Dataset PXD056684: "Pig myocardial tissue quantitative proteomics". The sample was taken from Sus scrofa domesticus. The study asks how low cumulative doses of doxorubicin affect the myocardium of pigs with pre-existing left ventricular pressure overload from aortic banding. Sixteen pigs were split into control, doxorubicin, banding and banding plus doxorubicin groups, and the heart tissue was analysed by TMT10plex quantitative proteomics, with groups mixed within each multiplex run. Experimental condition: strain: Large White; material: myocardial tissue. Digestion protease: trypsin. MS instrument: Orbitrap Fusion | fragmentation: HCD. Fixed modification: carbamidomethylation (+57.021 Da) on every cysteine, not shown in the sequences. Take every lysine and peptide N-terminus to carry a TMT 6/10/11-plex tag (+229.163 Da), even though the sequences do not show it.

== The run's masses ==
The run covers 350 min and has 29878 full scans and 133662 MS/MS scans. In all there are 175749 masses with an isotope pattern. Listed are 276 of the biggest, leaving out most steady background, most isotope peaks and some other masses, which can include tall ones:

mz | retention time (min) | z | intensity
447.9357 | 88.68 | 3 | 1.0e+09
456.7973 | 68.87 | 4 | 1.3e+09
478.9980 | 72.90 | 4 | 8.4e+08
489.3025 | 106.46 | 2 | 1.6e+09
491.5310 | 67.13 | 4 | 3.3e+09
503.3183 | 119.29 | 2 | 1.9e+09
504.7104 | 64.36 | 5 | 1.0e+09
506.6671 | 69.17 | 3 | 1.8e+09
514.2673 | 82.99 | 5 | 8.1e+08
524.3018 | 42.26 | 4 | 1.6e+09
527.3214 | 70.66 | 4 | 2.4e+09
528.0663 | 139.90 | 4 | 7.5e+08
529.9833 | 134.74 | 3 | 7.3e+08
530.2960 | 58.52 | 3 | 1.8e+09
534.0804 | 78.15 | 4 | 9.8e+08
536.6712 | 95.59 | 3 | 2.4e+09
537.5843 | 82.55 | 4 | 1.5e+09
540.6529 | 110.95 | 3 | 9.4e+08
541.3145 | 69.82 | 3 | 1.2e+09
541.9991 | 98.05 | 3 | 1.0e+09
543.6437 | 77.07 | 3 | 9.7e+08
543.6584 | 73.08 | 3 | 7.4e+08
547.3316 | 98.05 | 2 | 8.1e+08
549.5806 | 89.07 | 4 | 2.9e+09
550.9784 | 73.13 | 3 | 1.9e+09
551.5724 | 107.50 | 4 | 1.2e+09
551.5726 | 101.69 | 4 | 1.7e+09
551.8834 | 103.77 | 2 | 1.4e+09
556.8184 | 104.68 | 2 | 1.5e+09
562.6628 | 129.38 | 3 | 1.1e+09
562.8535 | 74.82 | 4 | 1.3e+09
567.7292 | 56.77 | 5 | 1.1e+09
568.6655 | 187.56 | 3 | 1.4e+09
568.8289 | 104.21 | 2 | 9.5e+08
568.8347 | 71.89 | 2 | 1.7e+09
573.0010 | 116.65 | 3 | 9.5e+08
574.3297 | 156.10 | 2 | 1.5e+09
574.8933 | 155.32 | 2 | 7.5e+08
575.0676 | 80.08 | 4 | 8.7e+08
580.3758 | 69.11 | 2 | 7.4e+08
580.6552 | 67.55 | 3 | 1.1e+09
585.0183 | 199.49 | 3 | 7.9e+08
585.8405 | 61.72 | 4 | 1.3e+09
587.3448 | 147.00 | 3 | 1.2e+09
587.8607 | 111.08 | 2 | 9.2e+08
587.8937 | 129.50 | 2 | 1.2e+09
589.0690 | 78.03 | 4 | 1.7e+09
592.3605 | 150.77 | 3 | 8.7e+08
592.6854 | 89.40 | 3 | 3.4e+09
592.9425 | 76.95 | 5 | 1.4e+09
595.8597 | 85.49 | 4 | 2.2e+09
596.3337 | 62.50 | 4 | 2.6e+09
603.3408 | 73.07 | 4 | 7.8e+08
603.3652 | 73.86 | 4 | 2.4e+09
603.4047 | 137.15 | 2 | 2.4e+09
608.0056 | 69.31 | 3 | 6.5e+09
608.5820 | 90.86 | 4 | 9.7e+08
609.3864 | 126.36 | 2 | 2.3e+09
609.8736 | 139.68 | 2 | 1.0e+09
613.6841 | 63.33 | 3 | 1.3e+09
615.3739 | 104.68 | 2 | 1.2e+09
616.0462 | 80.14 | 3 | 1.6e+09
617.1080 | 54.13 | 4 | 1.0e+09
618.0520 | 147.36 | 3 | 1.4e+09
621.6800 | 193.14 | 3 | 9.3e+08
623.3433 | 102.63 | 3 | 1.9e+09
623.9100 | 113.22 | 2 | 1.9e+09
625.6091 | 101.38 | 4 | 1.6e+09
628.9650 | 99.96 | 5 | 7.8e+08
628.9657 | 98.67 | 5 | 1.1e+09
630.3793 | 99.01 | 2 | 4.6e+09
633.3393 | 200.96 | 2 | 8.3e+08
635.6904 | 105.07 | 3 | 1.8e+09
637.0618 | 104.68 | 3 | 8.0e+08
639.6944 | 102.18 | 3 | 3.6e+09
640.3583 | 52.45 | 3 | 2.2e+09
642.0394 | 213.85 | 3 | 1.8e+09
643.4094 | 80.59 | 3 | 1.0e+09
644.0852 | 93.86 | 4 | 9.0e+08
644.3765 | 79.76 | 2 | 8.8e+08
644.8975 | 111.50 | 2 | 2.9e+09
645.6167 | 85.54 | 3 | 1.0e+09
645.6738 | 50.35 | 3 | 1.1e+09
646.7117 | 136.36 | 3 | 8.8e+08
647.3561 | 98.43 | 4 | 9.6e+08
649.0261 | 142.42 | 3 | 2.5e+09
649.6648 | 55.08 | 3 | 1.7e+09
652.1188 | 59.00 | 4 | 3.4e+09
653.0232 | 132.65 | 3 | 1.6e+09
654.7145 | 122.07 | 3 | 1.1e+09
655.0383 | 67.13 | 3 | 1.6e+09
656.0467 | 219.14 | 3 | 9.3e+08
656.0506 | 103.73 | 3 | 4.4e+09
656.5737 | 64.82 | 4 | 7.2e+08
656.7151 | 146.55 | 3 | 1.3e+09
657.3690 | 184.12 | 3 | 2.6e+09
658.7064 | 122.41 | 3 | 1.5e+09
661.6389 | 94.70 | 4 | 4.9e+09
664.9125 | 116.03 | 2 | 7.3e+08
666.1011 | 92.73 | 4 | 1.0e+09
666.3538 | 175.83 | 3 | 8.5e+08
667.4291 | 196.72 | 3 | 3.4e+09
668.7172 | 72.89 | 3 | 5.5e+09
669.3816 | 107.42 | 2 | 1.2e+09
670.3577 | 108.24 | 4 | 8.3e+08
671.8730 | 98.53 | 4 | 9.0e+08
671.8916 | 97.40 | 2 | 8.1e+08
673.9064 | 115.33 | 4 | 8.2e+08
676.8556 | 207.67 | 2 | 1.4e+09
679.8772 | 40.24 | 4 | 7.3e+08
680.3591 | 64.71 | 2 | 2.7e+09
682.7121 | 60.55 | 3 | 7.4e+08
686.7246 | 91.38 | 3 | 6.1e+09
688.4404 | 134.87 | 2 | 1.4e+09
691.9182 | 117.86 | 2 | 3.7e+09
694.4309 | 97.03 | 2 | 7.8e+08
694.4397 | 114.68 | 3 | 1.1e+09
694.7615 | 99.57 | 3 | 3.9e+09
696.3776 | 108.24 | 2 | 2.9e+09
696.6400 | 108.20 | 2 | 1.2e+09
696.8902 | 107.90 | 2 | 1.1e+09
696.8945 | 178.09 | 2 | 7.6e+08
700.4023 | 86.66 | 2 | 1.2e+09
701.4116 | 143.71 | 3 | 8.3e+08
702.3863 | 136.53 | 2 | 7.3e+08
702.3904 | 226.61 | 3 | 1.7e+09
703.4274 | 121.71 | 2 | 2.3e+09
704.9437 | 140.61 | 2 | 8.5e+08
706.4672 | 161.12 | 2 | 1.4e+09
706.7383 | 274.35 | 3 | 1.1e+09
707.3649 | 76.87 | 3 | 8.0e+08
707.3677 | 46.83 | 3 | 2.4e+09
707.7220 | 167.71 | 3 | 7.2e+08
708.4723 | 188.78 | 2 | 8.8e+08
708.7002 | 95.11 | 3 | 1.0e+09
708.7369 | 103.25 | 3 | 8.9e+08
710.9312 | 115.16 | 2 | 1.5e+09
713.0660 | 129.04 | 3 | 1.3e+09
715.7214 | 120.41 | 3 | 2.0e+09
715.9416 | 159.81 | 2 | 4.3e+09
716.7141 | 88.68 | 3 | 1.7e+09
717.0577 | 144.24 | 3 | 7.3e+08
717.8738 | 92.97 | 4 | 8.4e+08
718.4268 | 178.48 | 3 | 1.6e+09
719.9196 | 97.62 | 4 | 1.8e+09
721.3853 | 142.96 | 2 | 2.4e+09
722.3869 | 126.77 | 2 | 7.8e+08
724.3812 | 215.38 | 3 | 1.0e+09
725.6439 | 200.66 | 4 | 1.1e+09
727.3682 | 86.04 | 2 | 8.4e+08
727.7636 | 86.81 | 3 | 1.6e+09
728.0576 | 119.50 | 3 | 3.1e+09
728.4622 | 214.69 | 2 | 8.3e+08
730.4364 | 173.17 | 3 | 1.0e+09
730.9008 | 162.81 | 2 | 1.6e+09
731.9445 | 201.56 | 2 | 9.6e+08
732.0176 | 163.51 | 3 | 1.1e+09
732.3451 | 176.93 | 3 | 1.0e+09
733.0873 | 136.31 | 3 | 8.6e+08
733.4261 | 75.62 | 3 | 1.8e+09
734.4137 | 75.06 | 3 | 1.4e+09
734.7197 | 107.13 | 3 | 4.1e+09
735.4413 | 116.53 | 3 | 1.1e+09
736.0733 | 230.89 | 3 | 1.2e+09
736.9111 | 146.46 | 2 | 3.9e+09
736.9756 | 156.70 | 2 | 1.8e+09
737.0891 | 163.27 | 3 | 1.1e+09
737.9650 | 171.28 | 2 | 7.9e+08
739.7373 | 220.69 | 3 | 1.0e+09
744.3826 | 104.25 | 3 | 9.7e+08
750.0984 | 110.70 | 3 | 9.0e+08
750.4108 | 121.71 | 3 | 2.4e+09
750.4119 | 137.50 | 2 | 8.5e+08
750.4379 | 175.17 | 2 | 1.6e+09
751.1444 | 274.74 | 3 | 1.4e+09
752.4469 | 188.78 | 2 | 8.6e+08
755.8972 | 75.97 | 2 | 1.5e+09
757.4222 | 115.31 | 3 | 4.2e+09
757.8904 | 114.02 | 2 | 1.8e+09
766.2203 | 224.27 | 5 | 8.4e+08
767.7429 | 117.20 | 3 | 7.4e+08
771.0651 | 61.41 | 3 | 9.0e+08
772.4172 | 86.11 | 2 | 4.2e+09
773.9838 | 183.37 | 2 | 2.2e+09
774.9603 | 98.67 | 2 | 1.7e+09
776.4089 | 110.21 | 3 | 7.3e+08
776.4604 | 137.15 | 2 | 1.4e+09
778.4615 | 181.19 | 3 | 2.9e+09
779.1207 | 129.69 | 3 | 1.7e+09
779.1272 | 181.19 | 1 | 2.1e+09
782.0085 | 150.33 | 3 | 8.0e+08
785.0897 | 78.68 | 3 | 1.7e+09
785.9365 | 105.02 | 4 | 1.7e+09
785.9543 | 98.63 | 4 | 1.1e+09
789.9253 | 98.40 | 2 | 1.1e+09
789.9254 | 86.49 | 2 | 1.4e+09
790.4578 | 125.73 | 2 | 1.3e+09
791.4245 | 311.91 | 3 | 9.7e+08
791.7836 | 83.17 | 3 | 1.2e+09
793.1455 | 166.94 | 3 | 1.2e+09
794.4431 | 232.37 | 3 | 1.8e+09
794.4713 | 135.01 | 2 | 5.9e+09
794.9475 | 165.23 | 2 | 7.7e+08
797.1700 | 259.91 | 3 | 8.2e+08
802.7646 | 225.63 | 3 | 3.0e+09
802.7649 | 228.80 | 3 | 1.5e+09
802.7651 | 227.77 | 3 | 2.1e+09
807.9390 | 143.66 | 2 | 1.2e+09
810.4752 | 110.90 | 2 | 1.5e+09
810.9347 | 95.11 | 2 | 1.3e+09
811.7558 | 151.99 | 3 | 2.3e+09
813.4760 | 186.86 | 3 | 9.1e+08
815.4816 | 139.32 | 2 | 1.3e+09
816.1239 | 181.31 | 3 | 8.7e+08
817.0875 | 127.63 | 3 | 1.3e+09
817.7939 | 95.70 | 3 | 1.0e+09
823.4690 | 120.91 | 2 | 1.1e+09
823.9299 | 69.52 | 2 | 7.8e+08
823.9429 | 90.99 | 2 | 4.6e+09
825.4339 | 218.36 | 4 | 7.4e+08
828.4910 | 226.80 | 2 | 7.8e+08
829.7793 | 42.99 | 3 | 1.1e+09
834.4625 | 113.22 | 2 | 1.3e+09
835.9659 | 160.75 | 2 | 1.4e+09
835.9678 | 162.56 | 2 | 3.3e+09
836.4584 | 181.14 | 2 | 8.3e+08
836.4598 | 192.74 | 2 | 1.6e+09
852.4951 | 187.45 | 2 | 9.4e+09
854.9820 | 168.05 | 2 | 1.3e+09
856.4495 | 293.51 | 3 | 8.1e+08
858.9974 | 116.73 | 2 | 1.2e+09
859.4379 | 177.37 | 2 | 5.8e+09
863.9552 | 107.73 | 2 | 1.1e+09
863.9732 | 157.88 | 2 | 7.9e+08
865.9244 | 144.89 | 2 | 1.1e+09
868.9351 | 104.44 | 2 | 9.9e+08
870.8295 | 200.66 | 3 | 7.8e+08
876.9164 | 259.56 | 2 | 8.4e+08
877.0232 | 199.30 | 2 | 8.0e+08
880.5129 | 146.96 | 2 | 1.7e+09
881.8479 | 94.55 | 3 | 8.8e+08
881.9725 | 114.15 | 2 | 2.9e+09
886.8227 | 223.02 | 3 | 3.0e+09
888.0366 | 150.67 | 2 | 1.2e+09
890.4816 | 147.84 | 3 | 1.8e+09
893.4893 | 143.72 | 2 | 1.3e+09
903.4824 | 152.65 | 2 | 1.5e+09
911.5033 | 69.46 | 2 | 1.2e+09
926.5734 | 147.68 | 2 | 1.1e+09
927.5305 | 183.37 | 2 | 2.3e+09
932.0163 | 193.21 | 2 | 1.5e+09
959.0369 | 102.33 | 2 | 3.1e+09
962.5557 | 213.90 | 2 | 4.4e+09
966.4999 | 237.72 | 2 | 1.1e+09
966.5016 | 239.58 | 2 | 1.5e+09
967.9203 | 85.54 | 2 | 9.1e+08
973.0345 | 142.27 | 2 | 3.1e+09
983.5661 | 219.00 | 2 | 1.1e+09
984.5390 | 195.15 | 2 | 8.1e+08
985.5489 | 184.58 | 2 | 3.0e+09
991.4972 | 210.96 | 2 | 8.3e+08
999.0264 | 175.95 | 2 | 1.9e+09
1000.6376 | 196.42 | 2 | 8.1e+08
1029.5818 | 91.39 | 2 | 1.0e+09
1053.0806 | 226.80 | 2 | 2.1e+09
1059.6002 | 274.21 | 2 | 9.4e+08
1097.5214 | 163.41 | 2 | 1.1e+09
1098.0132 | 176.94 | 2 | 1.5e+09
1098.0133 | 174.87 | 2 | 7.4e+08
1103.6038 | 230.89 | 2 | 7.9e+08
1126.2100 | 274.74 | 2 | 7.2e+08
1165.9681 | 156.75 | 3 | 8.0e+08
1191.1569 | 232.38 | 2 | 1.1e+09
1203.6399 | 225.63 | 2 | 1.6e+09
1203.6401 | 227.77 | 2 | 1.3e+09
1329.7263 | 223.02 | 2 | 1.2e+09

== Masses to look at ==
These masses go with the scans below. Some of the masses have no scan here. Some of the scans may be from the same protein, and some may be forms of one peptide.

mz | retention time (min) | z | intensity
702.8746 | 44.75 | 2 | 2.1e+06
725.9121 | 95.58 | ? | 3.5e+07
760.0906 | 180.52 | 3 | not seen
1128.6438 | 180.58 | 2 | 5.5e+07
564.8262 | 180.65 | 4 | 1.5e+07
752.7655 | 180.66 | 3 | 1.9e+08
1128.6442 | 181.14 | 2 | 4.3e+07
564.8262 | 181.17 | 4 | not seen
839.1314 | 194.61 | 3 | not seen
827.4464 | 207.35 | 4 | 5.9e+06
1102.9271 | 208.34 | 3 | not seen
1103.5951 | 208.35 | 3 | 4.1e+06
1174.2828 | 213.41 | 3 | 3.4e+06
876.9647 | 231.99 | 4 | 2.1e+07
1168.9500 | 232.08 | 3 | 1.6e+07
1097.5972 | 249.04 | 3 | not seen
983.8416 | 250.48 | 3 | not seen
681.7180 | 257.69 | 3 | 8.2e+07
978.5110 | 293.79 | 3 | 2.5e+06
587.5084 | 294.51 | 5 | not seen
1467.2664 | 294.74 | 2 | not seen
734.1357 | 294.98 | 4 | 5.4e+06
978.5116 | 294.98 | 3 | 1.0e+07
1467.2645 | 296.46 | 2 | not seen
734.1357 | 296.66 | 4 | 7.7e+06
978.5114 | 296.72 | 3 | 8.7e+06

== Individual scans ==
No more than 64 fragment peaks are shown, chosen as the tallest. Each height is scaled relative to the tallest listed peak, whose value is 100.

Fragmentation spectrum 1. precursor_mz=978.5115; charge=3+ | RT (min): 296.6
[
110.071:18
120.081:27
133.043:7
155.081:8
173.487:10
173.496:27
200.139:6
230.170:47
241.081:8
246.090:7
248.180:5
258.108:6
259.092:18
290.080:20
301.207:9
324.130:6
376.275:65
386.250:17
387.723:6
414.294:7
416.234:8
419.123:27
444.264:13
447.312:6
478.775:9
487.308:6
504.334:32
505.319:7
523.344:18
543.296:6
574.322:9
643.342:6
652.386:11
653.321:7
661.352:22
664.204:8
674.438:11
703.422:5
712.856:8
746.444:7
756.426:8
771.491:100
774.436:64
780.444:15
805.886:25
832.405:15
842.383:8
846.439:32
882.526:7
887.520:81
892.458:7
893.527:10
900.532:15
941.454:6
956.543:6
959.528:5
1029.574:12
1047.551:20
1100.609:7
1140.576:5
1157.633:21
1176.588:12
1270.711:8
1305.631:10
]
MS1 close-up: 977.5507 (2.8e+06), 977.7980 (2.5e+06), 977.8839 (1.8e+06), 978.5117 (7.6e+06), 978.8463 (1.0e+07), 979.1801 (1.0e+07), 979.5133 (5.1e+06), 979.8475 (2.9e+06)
Leading candidate: ALCSLICEEMNILGAEEPGIQK, probability 0.99
From: Titin (A0A8D1CN76)
Peaks accounted for:
771.491: y5
887.520: b6
376.275: y1
774.436: b5
230.170: cleaved tag
504.334: y2
419.123: int. CEE
661.352: b4
1157.633: y9
1047.551: b7
290.080: int. CE
259.092: int. EE
386.250: y5++
900.532: y6
1029.574: y7
1176.588: b8
674.438: y4
1305.631: b9
301.207: b1
574.322: b3
241.081: int. EE-H2O
756.426: b5-H2O
155.081: int. PG
1270.711: y10
246.090: int. MN
746.444: a5
133.043: imm. C(cam)
1100.609: y8
414.294: b2
882.526: y6-H2O
258.108: int. GAE
643.342: b4-H2O
487.308: y2-NH3

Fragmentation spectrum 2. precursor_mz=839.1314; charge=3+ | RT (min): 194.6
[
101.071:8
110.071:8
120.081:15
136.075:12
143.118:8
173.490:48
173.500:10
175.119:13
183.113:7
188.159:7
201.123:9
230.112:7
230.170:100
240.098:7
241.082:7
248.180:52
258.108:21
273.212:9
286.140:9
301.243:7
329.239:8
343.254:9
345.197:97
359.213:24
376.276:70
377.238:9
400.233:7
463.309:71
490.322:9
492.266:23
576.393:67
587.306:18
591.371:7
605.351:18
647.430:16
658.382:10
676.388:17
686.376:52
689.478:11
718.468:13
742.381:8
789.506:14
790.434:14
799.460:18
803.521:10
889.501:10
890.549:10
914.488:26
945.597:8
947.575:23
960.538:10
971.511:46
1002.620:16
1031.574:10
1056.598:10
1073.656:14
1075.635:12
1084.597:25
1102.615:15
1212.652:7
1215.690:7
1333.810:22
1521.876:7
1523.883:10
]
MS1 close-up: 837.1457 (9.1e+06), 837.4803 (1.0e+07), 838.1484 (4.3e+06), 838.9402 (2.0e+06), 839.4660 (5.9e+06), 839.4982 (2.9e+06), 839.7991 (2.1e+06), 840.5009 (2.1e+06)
Leading candidate: EPMVIN(deam)GIQEVQGSNILSK, probability 0.99
From: Titin (A0A8D1CN76)
Peaks accounted for:
230.170: cleaved tag
463.309: y2
376.276: y1
576.393: y3
686.376: b4
971.511: b7
914.488: b6
1084.597: b8
359.213: b1
947.575: y7
587.306: b3
799.460: b5
1075.635: y8
689.478: y4
803.521: y5
1056.598: a8
658.382: a4
890.549: y6
286.140: int. IN(deam)G
101.071: imm. Q
1212.652: b9

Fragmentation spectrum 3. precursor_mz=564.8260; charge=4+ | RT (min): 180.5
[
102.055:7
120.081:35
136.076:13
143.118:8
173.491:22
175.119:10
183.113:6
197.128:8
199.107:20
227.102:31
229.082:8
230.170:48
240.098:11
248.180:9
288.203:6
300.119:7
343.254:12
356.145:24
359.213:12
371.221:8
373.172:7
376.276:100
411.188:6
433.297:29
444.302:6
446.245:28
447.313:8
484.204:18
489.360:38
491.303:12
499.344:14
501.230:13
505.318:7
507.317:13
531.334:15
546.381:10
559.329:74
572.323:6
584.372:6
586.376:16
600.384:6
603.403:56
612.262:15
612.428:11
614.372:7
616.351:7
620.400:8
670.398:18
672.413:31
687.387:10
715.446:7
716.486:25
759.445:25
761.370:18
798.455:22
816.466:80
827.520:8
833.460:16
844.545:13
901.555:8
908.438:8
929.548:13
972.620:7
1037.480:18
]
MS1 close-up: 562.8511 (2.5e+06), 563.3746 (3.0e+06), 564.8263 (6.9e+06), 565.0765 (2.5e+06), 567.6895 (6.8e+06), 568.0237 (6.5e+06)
Leading candidate: ESLLSGIPEEQQLNLK, probability 0.99
From: Titin (A0A8D1CN76)
Peaks accounted for:
376.276: y1
816.466: b6
559.329: b3
603.403: y3
230.170: cleaved tag
489.360: y2
227.102: int. PE
672.413: b4
446.245: b2
716.486: y4
759.445: b5
356.145: int. PEE
798.455: b6-H2O
199.107: int. PE-CO
484.204: int. PEEQ
586.376: y3-NH3
531.334: a3
612.262: int. PEEQQ
929.548: b7
844.545: y5
359.213: b1
901.555: a7
827.520: y5-NH3
102.055: imm. E

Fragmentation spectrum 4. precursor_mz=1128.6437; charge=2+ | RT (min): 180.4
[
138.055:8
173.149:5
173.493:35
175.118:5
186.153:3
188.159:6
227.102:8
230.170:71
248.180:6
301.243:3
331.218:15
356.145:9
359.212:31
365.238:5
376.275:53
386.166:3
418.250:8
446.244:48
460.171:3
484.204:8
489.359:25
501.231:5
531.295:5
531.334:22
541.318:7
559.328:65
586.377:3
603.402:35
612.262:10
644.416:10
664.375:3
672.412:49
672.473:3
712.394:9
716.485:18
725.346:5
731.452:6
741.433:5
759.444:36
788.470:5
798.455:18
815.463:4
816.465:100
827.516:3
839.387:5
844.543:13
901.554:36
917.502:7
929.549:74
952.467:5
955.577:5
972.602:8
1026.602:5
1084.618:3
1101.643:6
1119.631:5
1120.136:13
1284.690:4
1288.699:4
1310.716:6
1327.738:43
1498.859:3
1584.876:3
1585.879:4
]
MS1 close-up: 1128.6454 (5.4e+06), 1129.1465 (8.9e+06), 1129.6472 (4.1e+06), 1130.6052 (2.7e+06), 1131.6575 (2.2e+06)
The same neutral mass as scan 3, at another charge and at about the same time. The peaks in common include scan 3's b5, b6, b7, y1, y2, y3, y4 and y5.
Leading candidate: ESLLSGIPEEQQLNLK, probability 0.99
From: Titin (A0A8D1CN76)
Peaks accounted for:
816.465: b6
929.549: b7
230.170: cleaved tag
559.328: b3
376.275: y1
672.412: b4
446.244: b2
1327.738: y9
901.554: a7
759.444: b5
603.402: y3
359.212: b1
489.359: y2
531.334: a3
798.455: b6-H2O
716.485: y4
331.218: a1
844.543: y5
1120.136: parent-NH3++
644.416: a4
612.262: int. PEEQQ
356.145: int. PEE
972.602: y6
484.204: int. PEEQ
227.102: int. PE
418.250: a2
541.318: b3-H2O
1101.643: y7
731.452: a5
1310.716: y9-NH3
725.346: int. PEEQQL
788.470: a6
741.433: b5-H2O
955.577: y6-NH3
1119.631: parent-H2O++
1026.602: b8
1284.690: b10
1585.879: y12 iso1
1084.618: y7-NH3
586.377: y3-NH3
827.516: y5-NH3
664.375: y9++
386.166: int. EQQ
1584.876: y12

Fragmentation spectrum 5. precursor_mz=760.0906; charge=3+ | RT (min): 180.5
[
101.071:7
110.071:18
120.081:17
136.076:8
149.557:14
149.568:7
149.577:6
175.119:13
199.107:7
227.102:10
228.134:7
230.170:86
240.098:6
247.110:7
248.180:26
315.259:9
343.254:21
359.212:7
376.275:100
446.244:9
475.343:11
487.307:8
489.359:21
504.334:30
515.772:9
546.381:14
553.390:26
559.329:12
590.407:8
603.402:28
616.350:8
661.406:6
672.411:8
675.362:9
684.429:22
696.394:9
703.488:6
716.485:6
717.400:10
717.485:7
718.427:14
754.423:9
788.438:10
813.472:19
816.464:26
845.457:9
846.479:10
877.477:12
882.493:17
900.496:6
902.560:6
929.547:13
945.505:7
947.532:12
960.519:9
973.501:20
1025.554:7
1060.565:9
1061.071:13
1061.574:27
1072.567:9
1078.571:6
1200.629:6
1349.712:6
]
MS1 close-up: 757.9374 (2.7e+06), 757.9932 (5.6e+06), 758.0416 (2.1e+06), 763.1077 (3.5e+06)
Compared with scan 3, this peptide measures about 21.98 Da heavier. Recurring here: that scan's b3, b4, b6, b7, y1, y2, y3 and y4.
Leading candidate: ESLLSGIPEEQQLNLK with a sodium ion in place of a proton (+21.982 Da) (unlocalised), probability 0.90
From: Titin (A0A8D1CN76)
Peaks accounted for:
376.275: y1
230.170: cleaved tag
603.402: y3
816.464: b6
489.359: y2
929.547: b7
559.329: b3
446.244: b2
754.423: parent-NH3+++
675.362: y9++
672.411: b4
101.071: imm. Q
359.212: b1
716.485: y4
1349.712: y9

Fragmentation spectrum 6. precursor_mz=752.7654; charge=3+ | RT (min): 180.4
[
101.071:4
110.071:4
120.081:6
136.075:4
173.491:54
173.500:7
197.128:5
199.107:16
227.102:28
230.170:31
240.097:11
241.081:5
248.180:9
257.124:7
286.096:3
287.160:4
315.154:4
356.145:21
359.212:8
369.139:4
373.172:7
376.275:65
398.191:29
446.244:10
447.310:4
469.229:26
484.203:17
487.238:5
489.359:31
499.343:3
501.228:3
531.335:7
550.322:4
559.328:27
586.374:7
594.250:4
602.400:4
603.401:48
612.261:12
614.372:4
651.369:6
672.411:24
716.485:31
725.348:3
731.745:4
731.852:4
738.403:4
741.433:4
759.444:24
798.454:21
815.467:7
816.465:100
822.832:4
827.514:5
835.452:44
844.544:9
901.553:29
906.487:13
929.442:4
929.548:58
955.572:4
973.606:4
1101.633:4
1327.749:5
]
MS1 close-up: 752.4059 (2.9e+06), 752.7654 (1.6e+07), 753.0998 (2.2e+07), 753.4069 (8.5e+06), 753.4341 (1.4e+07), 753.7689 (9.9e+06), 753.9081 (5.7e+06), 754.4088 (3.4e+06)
Same neutral mass as scan 3, in a different charge state and at about the same time. Recurring here: scan 3's b5, b6, b7, y1, y2, y3, y4 and y5.
Leading candidate: ESLLSGIPEEQQLNLK, probability 0.99
From: Titin (A0A8D1CN76)
Peaks accounted for:
816.465: b6
376.275: y1
929.548: b7
603.401: y3
230.170: cleaved tag
489.359: y2
716.485: y4
901.553: a7
227.102: int. PE
559.328: b3
469.229: int. IPEE
672.411: b4
759.444: b5
798.454: b6-H2O
356.145: int. PEE
484.203: int. PEEQ
199.107: int. PE-CO
612.261: int. PEEQQ
446.244: b2
844.544: y5
359.212: b1
257.124: int. QQ
531.335: a3
586.374: y3-NH3
827.514: y5-NH3
1327.749: y9
101.071: imm. Q
955.572: y6-NH3
741.433: b5-H2O
725.348: int. PEEQQL

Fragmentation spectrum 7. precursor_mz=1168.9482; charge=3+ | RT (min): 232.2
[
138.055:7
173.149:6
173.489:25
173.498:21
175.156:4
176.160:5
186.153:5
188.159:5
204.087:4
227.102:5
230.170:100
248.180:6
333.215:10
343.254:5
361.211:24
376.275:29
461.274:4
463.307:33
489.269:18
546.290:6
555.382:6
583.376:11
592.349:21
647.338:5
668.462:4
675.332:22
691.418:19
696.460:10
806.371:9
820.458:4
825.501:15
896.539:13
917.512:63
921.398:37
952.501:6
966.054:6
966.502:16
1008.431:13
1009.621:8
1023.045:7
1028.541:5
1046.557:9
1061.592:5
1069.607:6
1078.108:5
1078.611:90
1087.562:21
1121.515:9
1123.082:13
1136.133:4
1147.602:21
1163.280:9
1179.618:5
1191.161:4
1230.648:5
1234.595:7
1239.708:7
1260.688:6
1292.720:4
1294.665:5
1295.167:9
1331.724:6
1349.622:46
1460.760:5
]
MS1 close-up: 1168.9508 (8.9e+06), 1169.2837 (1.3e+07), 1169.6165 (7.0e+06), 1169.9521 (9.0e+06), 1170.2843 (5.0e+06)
Leading candidate: MQGEMDSLLDPQKLEAITEPEVESK, probability 0.99
From: Titin (A0A8D1CN76)
Peaks accounted for:
230.170: cleaved tag
1078.611: y15++
917.512: y6
1349.622: b10
921.398: b6
463.307: y2
376.275: y1
361.211: b1
675.332: b4
1147.602: y8
592.349: y3
1087.562: b15++
691.418: y4
489.269: b2
966.502: b13++
825.501: int. PQKLE
896.539: int. PQKLEA
1008.431: b7
1123.082: b16++
583.376: int. PQK
333.215: a1
696.460: int. PQKL
1121.515: b8
806.371: b5
1163.280: parent-NH3+++
1295.167: b19++ iso1
1046.557: y7
1023.045: b14++
1234.595: b9
966.054: y13++
1260.688: y9
1331.724: y10
1069.607: y15-H2O++
546.290: b3
1028.541: y7-H2O
647.338: a4
1179.618: b17++
1460.760: y11
1294.665: b19++
227.102: int. EP
461.274: a2
1136.133: y16++
820.458: y5
1292.720: y19++

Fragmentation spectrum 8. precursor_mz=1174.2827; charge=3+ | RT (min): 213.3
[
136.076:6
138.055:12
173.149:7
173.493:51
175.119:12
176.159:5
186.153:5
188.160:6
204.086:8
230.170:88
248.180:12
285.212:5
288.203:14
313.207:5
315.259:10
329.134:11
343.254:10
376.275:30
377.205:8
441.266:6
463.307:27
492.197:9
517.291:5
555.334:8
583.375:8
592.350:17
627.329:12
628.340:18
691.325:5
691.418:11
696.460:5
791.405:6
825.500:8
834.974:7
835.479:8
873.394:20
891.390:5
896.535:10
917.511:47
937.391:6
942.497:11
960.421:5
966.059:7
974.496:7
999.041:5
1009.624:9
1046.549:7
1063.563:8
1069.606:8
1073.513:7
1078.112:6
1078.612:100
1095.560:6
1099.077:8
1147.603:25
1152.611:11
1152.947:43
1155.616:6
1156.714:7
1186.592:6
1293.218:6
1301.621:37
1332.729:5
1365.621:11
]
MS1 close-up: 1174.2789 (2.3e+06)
Against scan 7, the neutral mass is about 16.00 Da heavier. Shared peaks include scan 7's y2, y3, y4, y6, y7, y8, y13++ and y15++. Shifted by that mass, divided by the ion's charge: that scan's b1 to 377.205, b4 to 691.325, b6 to 937.391, b10 to 1365.621, b13++ to 974.496.
Leading candidate: M(ox)QGEMDSLLDPQKLEAITEPEVESK, probability 0.99
From: Titin (A0A8D1CN76)
Peaks accounted for:
1078.612: y15++
230.170: cleaved tag
917.511: y6
1152.947: parent-CH4SO+++
1301.621: b10-CH4SO
376.275: y1
463.307: y2
1147.603: y8
873.394: b6-CH4SO
592.350: y3
627.329: b4-CH4SO
691.418: y4
1365.621: b10
896.535: int. PQKLEA
825.500: int. PQKLE
377.205: b1
1069.606: y15-H2O++
583.375: int. PQK
974.496: b13++
1046.549: y7
1073.513: b8-CH4SO
966.059: y13++
1095.560: b15++
937.391: b6
1186.592: b9-CH4SO
441.266: b2-CH4SO
696.460: int. PQKL
691.325: b4

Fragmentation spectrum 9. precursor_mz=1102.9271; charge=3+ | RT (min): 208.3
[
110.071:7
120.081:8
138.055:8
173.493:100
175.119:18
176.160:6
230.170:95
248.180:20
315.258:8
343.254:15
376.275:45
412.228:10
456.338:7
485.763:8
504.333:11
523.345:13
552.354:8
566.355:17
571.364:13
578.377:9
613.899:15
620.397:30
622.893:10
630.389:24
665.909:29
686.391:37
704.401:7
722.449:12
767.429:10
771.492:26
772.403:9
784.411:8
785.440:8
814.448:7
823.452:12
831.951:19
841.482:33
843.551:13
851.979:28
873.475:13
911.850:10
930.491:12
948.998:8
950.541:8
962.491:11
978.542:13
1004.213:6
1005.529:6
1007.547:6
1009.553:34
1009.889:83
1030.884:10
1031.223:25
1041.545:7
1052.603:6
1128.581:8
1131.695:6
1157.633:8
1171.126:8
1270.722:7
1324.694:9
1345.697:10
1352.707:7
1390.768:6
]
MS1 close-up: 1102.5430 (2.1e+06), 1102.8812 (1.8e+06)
Relative to scan 1, this peptide measures about 373.25 Da heavier. Shared peaks include that scan's y1, y2, y5, y9 and y10.
Leading candidate: KALCSLICEEM(ox)NILGAEEPGIQK, probability 0.99
From: Titin (A0A8D1CN76)
Peaks accounted for:
230.170: cleaved tag
376.275: y1
771.492: y5
831.951: b10++
566.355: b6++
962.491: b12++
504.333: y2
767.429: b9++
622.893: b7++
1157.633: y9
1270.722: y10
1131.695: b6

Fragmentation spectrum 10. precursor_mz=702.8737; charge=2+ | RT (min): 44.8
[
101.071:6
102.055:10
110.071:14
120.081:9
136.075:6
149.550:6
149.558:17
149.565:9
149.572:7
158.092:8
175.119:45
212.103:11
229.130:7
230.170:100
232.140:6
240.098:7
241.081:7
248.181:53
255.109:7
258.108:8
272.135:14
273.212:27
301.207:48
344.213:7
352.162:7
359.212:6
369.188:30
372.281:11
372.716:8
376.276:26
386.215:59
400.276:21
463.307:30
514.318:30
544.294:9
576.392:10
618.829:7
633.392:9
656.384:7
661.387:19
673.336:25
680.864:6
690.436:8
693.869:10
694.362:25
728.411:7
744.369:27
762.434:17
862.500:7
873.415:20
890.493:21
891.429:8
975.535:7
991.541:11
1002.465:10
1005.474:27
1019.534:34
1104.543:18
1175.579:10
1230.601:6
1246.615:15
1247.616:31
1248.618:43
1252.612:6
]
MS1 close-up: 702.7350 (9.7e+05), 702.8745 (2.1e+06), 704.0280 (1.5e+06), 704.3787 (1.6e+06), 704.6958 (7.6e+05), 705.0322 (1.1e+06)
Leading candidate: AVNFTQEPNR, probability 0.99
From: Titin (A0A8D1CN76)
Peaks accounted for:
230.170: cleaved tag
386.215: y3
301.207: b1
175.119: y1
1019.534: b7
369.188: y3-NH3
514.318: b3
273.212: a1
744.369: y6
1005.474: y8
694.362: parent-NH3++
400.276: b2
890.493: b6
873.415: y7-H2O
661.387: b4
1104.543: y9
762.434: b5
272.135: y2-NH3
372.281: a2
991.541: a7
212.103: int. PN
693.869: parent-H2O++
102.055: imm. E
120.081: imm. F
633.392: a4
158.092: y1-NH3
891.429: y7
258.108: int. QE
862.500: a6
240.098: int. QE-H2O
101.071: imm. Q

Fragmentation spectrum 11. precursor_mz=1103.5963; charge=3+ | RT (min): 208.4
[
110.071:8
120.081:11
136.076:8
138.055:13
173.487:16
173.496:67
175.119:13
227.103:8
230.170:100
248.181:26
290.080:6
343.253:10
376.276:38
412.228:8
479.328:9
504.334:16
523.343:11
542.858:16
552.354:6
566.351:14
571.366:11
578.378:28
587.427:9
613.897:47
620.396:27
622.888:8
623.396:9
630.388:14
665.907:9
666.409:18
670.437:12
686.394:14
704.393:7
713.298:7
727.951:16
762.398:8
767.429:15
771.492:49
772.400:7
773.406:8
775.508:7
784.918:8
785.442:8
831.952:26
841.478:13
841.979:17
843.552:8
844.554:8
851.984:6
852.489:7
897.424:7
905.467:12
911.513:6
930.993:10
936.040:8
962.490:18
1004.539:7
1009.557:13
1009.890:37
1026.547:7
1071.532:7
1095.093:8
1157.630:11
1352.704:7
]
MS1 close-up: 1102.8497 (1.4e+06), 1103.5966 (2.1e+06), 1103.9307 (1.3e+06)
Leading candidate: KALCSLICEEM(ox)NILGAEEPGIQK via the M+2 peak, probability 0.99
From: Titin (A0A8D1CN76)
Peaks accounted for:
230.170: cleaved tag
771.492: y5
376.276: y1
831.952: b10++
962.490: b12++
504.334: y2
767.429: b9++
566.351: b6++
905.467: b11++
1157.630: y9
623.396: b7++ iso1
587.427: b1
622.888: b7++

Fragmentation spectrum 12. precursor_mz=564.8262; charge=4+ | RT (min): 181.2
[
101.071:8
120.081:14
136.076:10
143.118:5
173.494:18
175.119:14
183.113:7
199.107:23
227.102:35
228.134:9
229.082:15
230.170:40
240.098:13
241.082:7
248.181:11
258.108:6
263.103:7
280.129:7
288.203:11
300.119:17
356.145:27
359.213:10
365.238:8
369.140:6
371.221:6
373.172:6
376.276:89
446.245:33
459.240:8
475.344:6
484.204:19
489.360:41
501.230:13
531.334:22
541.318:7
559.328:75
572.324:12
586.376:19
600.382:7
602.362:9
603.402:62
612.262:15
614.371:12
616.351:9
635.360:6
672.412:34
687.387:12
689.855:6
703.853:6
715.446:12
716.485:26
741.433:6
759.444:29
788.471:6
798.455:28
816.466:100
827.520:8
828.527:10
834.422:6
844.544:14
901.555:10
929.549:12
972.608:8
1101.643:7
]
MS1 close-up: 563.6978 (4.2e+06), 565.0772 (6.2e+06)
The same precursor as scan 3. The peaks in common include that scan's b5, b6, b7, y1, y2, y3, y4 and y5.
Leading candidate: ESLLSGIPEEQQLNLK, probability 0.99
From: Titin (A0A8D1CN76)
Peaks accounted for:
816.466: b6
376.276: y1
559.328: b3
603.402: y3
489.360: y2
230.170: cleaved tag
227.102: int. PE
672.412: b4
446.245: b2
759.444: b5
798.455: b6-H2O
356.145: int. PEE
716.485: y4
199.107: int. PE-CO
531.334: a3
586.376: y3-NH3
484.204: int. PEEQ
612.262: int. PEEQQ
844.544: y5
240.098: int. EQ-H2O
929.549: b7
359.213: b1
901.555: a7
228.134: int. LN
972.608: y6
101.071: imm. Q
827.520: y5-NH3
541.318: b3-H2O
1101.643: y7
258.108: int. EQ
741.433: b5-H2O
788.471: a6

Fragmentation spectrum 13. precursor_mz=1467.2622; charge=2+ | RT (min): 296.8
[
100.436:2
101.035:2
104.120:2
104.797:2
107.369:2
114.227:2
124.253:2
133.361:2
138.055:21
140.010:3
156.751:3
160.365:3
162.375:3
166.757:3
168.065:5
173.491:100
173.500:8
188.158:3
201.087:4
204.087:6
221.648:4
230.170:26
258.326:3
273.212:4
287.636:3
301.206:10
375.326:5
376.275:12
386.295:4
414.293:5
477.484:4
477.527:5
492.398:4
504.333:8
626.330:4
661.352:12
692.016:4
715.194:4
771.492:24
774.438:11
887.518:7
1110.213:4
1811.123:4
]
Same neutral mass as scan 1, in a different charge state and at about the same time. Shared peaks include scan 1's b1, b2, b4, b5, b6, y1, y2 and y5.
Leading candidate: ALCSLICEEMNILGAEEPGIQK, probability 0.90
From: Titin (A0A8D1CN76)
Peaks accounted for:
230.170: cleaved tag
771.492: y5
661.352: b4
376.275: y1
774.438: b5
301.206: b1
504.333: y2
887.518: b6
414.293: b2
386.295: a2
273.212: a1

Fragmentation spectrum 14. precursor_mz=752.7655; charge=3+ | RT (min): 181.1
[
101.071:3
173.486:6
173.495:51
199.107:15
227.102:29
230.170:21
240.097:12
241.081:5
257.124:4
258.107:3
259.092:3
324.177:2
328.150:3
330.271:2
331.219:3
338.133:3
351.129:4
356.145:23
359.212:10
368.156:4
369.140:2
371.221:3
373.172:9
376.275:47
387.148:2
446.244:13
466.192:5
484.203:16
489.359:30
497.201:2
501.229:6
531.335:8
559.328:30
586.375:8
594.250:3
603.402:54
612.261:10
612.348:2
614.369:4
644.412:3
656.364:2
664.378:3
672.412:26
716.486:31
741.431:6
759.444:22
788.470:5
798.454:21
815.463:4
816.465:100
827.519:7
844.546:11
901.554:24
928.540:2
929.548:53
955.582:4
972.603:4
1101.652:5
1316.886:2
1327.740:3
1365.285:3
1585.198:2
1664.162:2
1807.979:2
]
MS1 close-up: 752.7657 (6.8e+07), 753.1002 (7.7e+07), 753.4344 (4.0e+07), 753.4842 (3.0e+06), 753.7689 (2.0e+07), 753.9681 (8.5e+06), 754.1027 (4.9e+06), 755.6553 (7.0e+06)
The same neutral mass as scan 3, in a different charge state. Shared peaks include scan 3's b5, b6, b7, y1, y2, y3, y4 and y5.
Leading candidate: ESLLSGIPEEQQLNLK, probability 0.99
From: Titin (A0A8D1CN76)
Peaks accounted for:
816.465: b6
603.402: y3
929.548: b7
376.275: y1
716.486: y4
489.359: y2
559.328: b3
227.102: int. PE
672.412: b4
901.554: a7
356.145: int. PEE
759.444: b5
798.454: b6-H2O
230.170: cleaved tag
484.203: int. PEEQ
199.107: int. PE-CO
446.244: b2
240.097: int. EQ-H2O
844.546: y5
359.212: b1
612.261: int. PEEQQ
586.375: y3-NH3
531.335: a3
827.519: y5-NH3
741.431: b5-H2O
241.081: int. EE-H2O
788.470: a6
1101.652: y7
972.603: y6
955.582: y6-NH3
257.124: int. QQ
1327.740: y9
101.071: imm. Q
664.378: y9++
258.107: int. EQ
259.092: int. EE
338.133: int. PEE-H2O
331.219: a1
369.140: int. EEQ-H2O
387.148: int. EEQ

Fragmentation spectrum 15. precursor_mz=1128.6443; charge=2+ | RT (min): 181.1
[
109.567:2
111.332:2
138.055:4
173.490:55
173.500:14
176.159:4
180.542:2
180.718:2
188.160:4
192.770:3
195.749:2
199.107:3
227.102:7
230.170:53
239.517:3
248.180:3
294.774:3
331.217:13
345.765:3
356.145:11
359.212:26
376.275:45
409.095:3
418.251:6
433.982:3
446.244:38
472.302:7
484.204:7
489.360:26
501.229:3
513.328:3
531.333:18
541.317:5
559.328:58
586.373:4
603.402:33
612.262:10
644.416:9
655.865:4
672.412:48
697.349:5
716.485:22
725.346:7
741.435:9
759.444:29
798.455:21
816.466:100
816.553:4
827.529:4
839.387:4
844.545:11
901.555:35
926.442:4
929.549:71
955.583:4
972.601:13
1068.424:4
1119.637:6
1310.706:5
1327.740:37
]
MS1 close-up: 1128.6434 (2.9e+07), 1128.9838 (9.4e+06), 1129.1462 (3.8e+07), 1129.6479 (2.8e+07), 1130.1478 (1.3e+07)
The same neutral mass as scan 6, in a different charge state. Recurring here: that scan's b6, b7, y1, y2, y3, y4, y5 and y9.
Leading candidate: ESLLSGIPEEQQLNLK, probability 0.99
From: Titin (A0A8D1CN76)
Peaks accounted for:
816.466: b6
929.549: b7
559.328: b3
230.170: cleaved tag
672.412: b4
376.275: y1
446.244: b2
1327.740: y9
901.555: a7
603.402: y3
759.444: b5
359.212: b1
489.360: y2
716.485: y4
798.455: b6-H2O
531.333: a3
331.217: a1
972.601: y6
844.545: y5
356.145: int. PEE
612.262: int. PEEQQ
741.435: b5-H2O
644.416: a4
484.204: int. PEEQ
725.346: int. PEEQQL
227.102: int. PE
418.251: a2
1119.637: parent-H2O++
1310.706: y9-NH3
541.317: b3-H2O
655.865: y9-NH3++
955.583: y6-NH3
586.373: y3-NH3
199.107: int. PE-CO

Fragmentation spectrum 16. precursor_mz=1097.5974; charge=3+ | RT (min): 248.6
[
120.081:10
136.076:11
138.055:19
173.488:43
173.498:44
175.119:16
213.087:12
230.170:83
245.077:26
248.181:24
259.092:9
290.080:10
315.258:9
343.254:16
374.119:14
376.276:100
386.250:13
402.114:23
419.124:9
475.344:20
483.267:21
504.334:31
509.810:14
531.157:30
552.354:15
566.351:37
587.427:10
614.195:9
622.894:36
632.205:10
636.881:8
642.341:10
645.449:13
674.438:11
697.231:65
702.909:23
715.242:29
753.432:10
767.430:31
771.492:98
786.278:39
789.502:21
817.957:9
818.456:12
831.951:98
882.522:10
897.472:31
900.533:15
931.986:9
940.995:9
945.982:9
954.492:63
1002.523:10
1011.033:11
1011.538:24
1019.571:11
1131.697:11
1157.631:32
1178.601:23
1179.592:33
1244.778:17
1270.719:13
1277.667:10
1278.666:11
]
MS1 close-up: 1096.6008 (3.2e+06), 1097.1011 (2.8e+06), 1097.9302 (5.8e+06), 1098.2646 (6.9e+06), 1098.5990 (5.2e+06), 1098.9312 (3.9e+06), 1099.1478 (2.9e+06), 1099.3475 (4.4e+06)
Relative to scan 9, this peptide measures about 15.99 Da lighter. Recurring here: scan 9's b7++, b9++, b10++, y1, y2, y5, y9 and y10. Moved by the same mass, divided by the ion's charge: scan 9's b12++ to 954.492.
Leading candidate: KALCSLICEEMNILGAEEPGIQK, probability 0.99
From: Titin (A0A8D1CN76)
Peaks accounted for:
376.276: y1
771.492: y5
831.951: b10++
230.170: cleaved tag
954.492: b12++
566.351: b6++
622.894: b7++
1157.631: y9
504.334: y2
897.472: b11++
767.430: b9++
1011.538: b13++ iso1
702.909: b8++
1244.778: b7
900.533: y6
509.810: b5++
1270.719: y10
386.250: y5++
674.438: y4
1011.033: b13++
1131.697: b6
290.080: int. CE
1002.523: b13-NH3++
587.427: b1
882.522: y6-H2O
419.124: int. CEE
945.982: b12-NH3++
259.092: int. EE

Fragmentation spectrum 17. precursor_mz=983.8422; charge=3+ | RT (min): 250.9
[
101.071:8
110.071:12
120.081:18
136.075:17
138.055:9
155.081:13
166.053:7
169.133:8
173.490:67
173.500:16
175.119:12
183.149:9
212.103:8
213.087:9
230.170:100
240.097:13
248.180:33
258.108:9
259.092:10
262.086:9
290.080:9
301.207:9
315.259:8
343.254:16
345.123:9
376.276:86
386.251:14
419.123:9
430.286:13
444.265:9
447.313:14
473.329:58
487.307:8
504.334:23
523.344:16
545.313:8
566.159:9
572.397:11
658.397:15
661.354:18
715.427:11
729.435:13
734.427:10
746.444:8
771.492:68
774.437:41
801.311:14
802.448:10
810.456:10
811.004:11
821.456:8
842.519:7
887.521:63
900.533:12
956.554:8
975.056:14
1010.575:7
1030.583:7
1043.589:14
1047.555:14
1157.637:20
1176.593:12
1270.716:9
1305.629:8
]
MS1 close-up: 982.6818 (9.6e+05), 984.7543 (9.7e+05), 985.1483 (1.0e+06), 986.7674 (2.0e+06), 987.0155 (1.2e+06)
Compared with scan 1, this peptide measures about 15.99 Da heavier. The peaks in common include that scan's b9, y1, y2, y5, y5++, y6, y9 and y10.
Leading candidate: ALCSLICEEM(ox)NILGAEEPGIQK, probability 0.99
From: Titin (A0A8D1CN76)
Peaks accounted for:
230.170: cleaved tag
376.276: y1
771.492: y5
887.521: b6
774.437: b5
504.334: y2
1157.637: y9
661.354: b4
1047.555: b7
386.251: y5++
240.097: int. GAE-H2O
900.533: y6
1176.593: b8
419.123: int. CEE
1270.716: y10
566.159: int. CEEM(ox)
301.207: b1
258.108: int. GAE
746.444: a5
101.071: imm. Q
1305.629: b9
487.307: y2-NH3

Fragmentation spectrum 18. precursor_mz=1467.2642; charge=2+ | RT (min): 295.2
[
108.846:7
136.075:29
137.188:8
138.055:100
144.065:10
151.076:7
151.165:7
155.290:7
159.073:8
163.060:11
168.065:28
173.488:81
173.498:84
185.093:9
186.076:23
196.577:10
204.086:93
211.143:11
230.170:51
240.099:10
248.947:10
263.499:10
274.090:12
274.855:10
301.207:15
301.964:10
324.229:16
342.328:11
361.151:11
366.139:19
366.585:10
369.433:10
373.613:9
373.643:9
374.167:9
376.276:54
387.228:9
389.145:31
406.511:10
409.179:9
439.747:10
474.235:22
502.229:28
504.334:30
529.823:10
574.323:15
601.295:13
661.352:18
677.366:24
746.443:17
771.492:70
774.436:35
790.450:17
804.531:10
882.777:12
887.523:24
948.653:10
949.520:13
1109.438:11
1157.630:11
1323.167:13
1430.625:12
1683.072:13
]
The same neutral mass as scan 1, in a different charge state. The peaks in common include that scan's b3, b4, b5, b6, y1, y2, y5 and y9.
Leading candidate: ALCSLICEEMNILGAEEPGIQK, probability 0.90
From: Titin (A0A8D1CN76)
Peaks accounted for:
771.492: y5
376.276: y1
230.170: cleaved tag
774.436: b5
504.334: y2
887.523: b6
474.235: int. LCSL
661.352: b4
746.443: a5
574.323: b3
301.207: b1
1157.630: y9
361.151: int. LCS

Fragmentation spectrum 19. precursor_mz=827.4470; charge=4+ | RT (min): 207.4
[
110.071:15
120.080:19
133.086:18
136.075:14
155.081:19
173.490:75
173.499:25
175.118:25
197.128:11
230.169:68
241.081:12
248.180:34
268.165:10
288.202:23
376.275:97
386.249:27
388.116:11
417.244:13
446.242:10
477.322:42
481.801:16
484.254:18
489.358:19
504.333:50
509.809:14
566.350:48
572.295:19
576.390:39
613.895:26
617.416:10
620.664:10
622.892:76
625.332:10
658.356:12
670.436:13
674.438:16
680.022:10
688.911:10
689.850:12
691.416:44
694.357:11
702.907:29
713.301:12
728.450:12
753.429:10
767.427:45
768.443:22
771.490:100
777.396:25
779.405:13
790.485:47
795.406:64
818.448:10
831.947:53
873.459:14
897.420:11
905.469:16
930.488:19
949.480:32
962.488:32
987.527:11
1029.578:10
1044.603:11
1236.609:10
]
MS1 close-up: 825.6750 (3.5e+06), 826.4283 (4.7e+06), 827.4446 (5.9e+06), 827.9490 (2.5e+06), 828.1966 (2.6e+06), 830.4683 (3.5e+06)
The same neutral mass as scan 9, at another charge. The peaks in common include scan 9's b6++, b7++, b9++, b10++, b12++, y1, y2 and y5.
Leading candidate: KALCSLICEEM(ox)NILGAEEPGIQK, probability 0.99
From: Titin (A0A8D1CN76)
Peaks accounted for:
771.490: y5
376.275: y1
622.892: b7++
230.169: cleaved tag
831.947: b10++
504.333: y2
566.350: b6++
767.427: b9++
962.488: b12++
702.907: b8++
386.249: y5++
674.438: y4
905.469: b11++
509.809: b5++
1029.578: y7
617.416: y3
268.165: int. PGI

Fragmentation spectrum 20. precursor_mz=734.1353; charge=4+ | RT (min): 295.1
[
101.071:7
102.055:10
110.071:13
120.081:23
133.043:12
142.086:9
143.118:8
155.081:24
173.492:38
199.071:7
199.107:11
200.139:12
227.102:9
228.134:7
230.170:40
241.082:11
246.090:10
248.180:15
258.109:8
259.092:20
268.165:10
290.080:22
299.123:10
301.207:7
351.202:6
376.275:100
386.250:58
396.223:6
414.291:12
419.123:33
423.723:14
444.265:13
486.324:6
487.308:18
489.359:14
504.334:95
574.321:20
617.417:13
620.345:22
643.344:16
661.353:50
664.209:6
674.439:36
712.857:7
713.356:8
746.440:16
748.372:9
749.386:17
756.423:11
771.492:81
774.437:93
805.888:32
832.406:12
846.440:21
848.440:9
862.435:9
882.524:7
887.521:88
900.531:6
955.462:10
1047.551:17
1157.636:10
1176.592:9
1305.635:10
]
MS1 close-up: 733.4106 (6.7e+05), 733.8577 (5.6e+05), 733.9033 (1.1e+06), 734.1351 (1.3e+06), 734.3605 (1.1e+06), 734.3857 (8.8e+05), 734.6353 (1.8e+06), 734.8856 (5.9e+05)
Same neutral mass as scan 1, at another charge. The peaks in common include scan 1's b9, y1, y2, y4, y5, y5++, y6 and y9.
Leading candidate: ALCSLICEEMNILGAEEPGIQK, probability 0.99
From: Titin (A0A8D1CN76)
Peaks accounted for:
376.275: y1
504.334: y2
774.437: b5
887.521: b6
771.492: y5
386.250: y5++
661.353: b4
230.170: cleaved tag
674.439: y4
419.123: int. CEE
155.081: int. PG
290.080: int. CE
259.092: int. EE
574.321: b3
487.308: y2-NH3
1047.551: b7
746.440: a5
643.344: b4-H2O
617.417: y3
200.139: int. NI-CO
414.291: b2
133.043: imm. C(cam)
241.082: int. EE-H2O
756.423: b5-H2O
199.107: int. EP-CO
246.090: int. MN
268.165: int. PGI
1305.635: b9
1157.636: y9
102.055: imm. E
227.102: int. EP
1176.592: b8
258.109: int. GAE
228.134: int. NI
101.071: imm. Q
882.524: y6-H2O
301.207: b1
396.223: int. PGIQ
900.531: y6
486.324: y2-H2O

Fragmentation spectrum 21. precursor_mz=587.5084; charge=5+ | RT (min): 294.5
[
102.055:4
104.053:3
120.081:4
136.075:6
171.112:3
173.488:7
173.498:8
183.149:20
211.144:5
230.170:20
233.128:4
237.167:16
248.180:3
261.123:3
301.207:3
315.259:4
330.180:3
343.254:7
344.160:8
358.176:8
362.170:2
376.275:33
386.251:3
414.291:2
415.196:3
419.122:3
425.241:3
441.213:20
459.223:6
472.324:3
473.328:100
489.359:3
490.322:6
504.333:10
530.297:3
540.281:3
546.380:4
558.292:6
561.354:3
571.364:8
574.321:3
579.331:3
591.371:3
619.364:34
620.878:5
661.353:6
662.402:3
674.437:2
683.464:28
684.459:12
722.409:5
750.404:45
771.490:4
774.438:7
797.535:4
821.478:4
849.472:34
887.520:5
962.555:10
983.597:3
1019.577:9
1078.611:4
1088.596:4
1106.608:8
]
Same neutral mass as scan 13, in a different charge state, but 2 min earlier. Recurring here: that scan's b1, b2, b4, b5, b6, y1, y2 and y5.
Leading candidate: ALCSLICEEMNILGAEEPGIQK, probability 0.90
From: Titin (A0A8D1CN76)
Peaks accounted for:
376.275: y1
230.170: cleaved tag
504.333: y2
774.438: b5
661.353: b4
887.520: b6
771.490: y5
102.055: imm. E
386.251: y5++
104.053: imm. M
574.321: b3
301.207: b1
414.291: b2
674.437: y4
Probably mixed in: LFEMVLGSPPYTVPLPK/4 at m/z 587.35, with y2 473.328, b2 490.322, b3 619.364, y4 683.464, b4 750.404, b5 849.472, b6 962.555, b7 1019.577, b8 1106.608

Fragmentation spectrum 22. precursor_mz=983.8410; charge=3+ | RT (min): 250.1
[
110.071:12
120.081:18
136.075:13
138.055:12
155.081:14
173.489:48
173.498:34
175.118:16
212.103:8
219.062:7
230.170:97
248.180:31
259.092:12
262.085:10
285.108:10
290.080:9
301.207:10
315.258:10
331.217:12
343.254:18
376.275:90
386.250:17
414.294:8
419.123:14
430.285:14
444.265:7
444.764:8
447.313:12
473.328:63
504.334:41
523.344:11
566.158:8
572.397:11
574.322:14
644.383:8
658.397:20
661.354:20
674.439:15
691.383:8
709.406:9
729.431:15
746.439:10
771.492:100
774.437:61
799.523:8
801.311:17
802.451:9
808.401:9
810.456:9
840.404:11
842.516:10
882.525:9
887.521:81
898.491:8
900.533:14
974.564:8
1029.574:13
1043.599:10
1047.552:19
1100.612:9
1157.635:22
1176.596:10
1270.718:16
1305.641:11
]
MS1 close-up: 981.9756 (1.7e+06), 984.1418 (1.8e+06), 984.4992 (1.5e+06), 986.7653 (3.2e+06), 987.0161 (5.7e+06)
Same precursor as scan 17. Shared peaks include that scan's b9, y1, y2, y5, y5++, y6, y9 and y10.
Leading candidate: ALCSLICEEM(ox)NILGAEEPGIQK, probability 0.99
From: Titin (A0A8D1CN76)
Peaks accounted for:
771.492: y5
230.170: cleaved tag
376.275: y1
887.521: b6
774.437: b5
504.334: y2
1157.635: y9
661.354: b4
1047.552: b7
386.250: y5++
1270.718: y10
674.439: y4
155.081: int. PG
419.123: int. CEE
900.533: y6
574.322: b3
1029.574: y7
259.092: int. EE
1305.641: b9
746.439: a5
262.085: int. M(ox)N
301.207: b1
1176.596: b8
882.525: y6-H2O
290.080: int. CE
1100.612: y8
414.294: b2
566.158: int. CEEM(ox)

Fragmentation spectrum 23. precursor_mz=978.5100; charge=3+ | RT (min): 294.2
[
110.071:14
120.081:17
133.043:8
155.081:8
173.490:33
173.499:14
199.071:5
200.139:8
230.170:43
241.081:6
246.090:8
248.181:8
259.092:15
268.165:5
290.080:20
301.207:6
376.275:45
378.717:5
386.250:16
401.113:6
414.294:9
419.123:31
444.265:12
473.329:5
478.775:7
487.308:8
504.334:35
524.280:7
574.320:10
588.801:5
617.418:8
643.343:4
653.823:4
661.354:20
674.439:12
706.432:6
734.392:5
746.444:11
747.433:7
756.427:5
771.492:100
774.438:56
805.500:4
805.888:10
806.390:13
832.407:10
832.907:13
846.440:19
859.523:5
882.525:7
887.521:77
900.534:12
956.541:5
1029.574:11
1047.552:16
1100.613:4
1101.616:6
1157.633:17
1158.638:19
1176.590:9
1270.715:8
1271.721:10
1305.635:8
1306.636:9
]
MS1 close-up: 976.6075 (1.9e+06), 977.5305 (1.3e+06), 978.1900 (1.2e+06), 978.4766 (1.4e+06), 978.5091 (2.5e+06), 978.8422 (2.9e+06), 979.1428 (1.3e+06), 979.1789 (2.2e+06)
Same neutral mass as scan 13, in a different charge state, but 3 min earlier. The peaks in common include that scan's b1, b2, b4, b5, b6, y1, y2 and y5.
Leading candidate: ALCSLICEEMNILGAEEPGIQK, probability 0.99
From: Titin (A0A8D1CN76)
Peaks accounted for:
771.492: y5
887.521: b6
774.438: b5
376.275: y1
230.170: cleaved tag
504.334: y2
419.123: int. CEE
290.080: int. CE
661.354: b4
1158.638: y9 iso1
1157.633: y9
1047.552: b7
386.250: y5++
259.092: int. EE
900.534: y6
674.439: y4
1029.574: y7
746.444: a5
574.320: b3
1271.721: y10 iso1
414.294: b2
1176.590: b8
1306.636: b9 iso1
155.081: int. PG
133.043: imm. C(cam)
246.090: int. MN
1305.635: b9
617.418: y3
1270.715: y10
487.308: y2-NH3
882.525: y6-H2O
301.207: b1
241.081: int. EE-H2O
401.113: int. CEE-H2O
1101.616: y8 iso1
268.165: int. PGI
756.427: b5-H2O
859.523: a6
1100.613: y8
643.343: b4-H2O

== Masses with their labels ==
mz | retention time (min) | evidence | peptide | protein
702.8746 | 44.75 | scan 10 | AVNFTQEPNR | Titin (A0A8D1CN76)
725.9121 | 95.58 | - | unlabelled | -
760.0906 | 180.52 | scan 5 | ESLLSGIPEEQQLNLK and a sodium ion in place of a proton (+21.982 Da), position not fixed by the fragments | Titin (A0A8D1CN76)
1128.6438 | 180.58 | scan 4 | ESLLSGIPEEQQLNLK | Titin (A0A8D1CN76)
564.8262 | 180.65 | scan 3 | ESLLSGIPEEQQLNLK | Titin (A0A8D1CN76)
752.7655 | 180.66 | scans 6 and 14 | ESLLSGIPEEQQLNLK | Titin (A0A8D1CN76)
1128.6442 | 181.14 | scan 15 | ESLLSGIPEEQQLNLK | Titin (A0A8D1CN76)
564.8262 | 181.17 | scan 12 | ESLLSGIPEEQQLNLK | Titin (A0A8D1CN76)
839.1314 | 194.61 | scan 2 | EPMVIN(deam)GIQEVQGSNILSK | Titin (A0A8D1CN76)
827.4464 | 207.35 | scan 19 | KALCSLICEEM(ox)NILGAEEPGIQK | Titin (A0A8D1CN76)
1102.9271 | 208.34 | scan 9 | KALCSLICEEM(ox)NILGAEEPGIQK | Titin (A0A8D1CN76)
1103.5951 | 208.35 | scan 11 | KALCSLICEEM(ox)NILGAEEPGIQK via the M+2 peak | Titin (A0A8D1CN76)
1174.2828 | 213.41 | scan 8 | M(ox)QGEMDSLLDPQKLEAITEPEVESK | Titin (A0A8D1CN76)
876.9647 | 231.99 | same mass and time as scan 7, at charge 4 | MQGEMDSLLDPQKLEAITEPEVESK | Titin (A0A8D1CN76)
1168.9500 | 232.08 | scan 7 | MQGEMDSLLDPQKLEAITEPEVESK | Titin (A0A8D1CN76)
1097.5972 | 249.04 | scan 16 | KALCSLICEEMNILGAEEPGIQK | Titin (A0A8D1CN76)
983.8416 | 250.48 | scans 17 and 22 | ALCSLICEEM(ox)NILGAEEPGIQK | Titin (A0A8D1CN76)
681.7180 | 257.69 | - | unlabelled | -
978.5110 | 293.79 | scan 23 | ALCSLICEEMNILGAEEPGIQK | Titin (A0A8D1CN76)
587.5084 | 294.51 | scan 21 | ALCSLICEEMNILGAEEPGIQK | Titin (A0A8D1CN76)
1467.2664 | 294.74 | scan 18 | ALCSLICEEMNILGAEEPGIQK | Titin (A0A8D1CN76)
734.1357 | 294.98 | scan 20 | ALCSLICEEMNILGAEEPGIQK | Titin (A0A8D1CN76)
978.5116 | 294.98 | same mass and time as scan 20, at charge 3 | ALCSLICEEMNILGAEEPGIQK | Titin (A0A8D1CN76)
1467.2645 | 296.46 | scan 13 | ALCSLICEEMNILGAEEPGIQK | Titin (A0A8D1CN76)
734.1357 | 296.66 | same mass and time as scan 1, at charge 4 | ALCSLICEEMNILGAEEPGIQK | Titin (A0A8D1CN76)
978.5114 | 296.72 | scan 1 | ALCSLICEEMNILGAEEPGIQK | Titin (A0A8D1CN76)

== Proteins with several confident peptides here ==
- Scans 1, 2, 3, 4, 5, 6, 7, 8, 9, 10, 11, 12, 13, 14, 15, 16, 17, 18, 19, 20, 21, 22 and 23: 6 peptides of Titin (A0A8D1CN76). These scans cover residues 4100-4134, 4167-4176, 4213-4235 and 4239-4263 of its 27023 residues.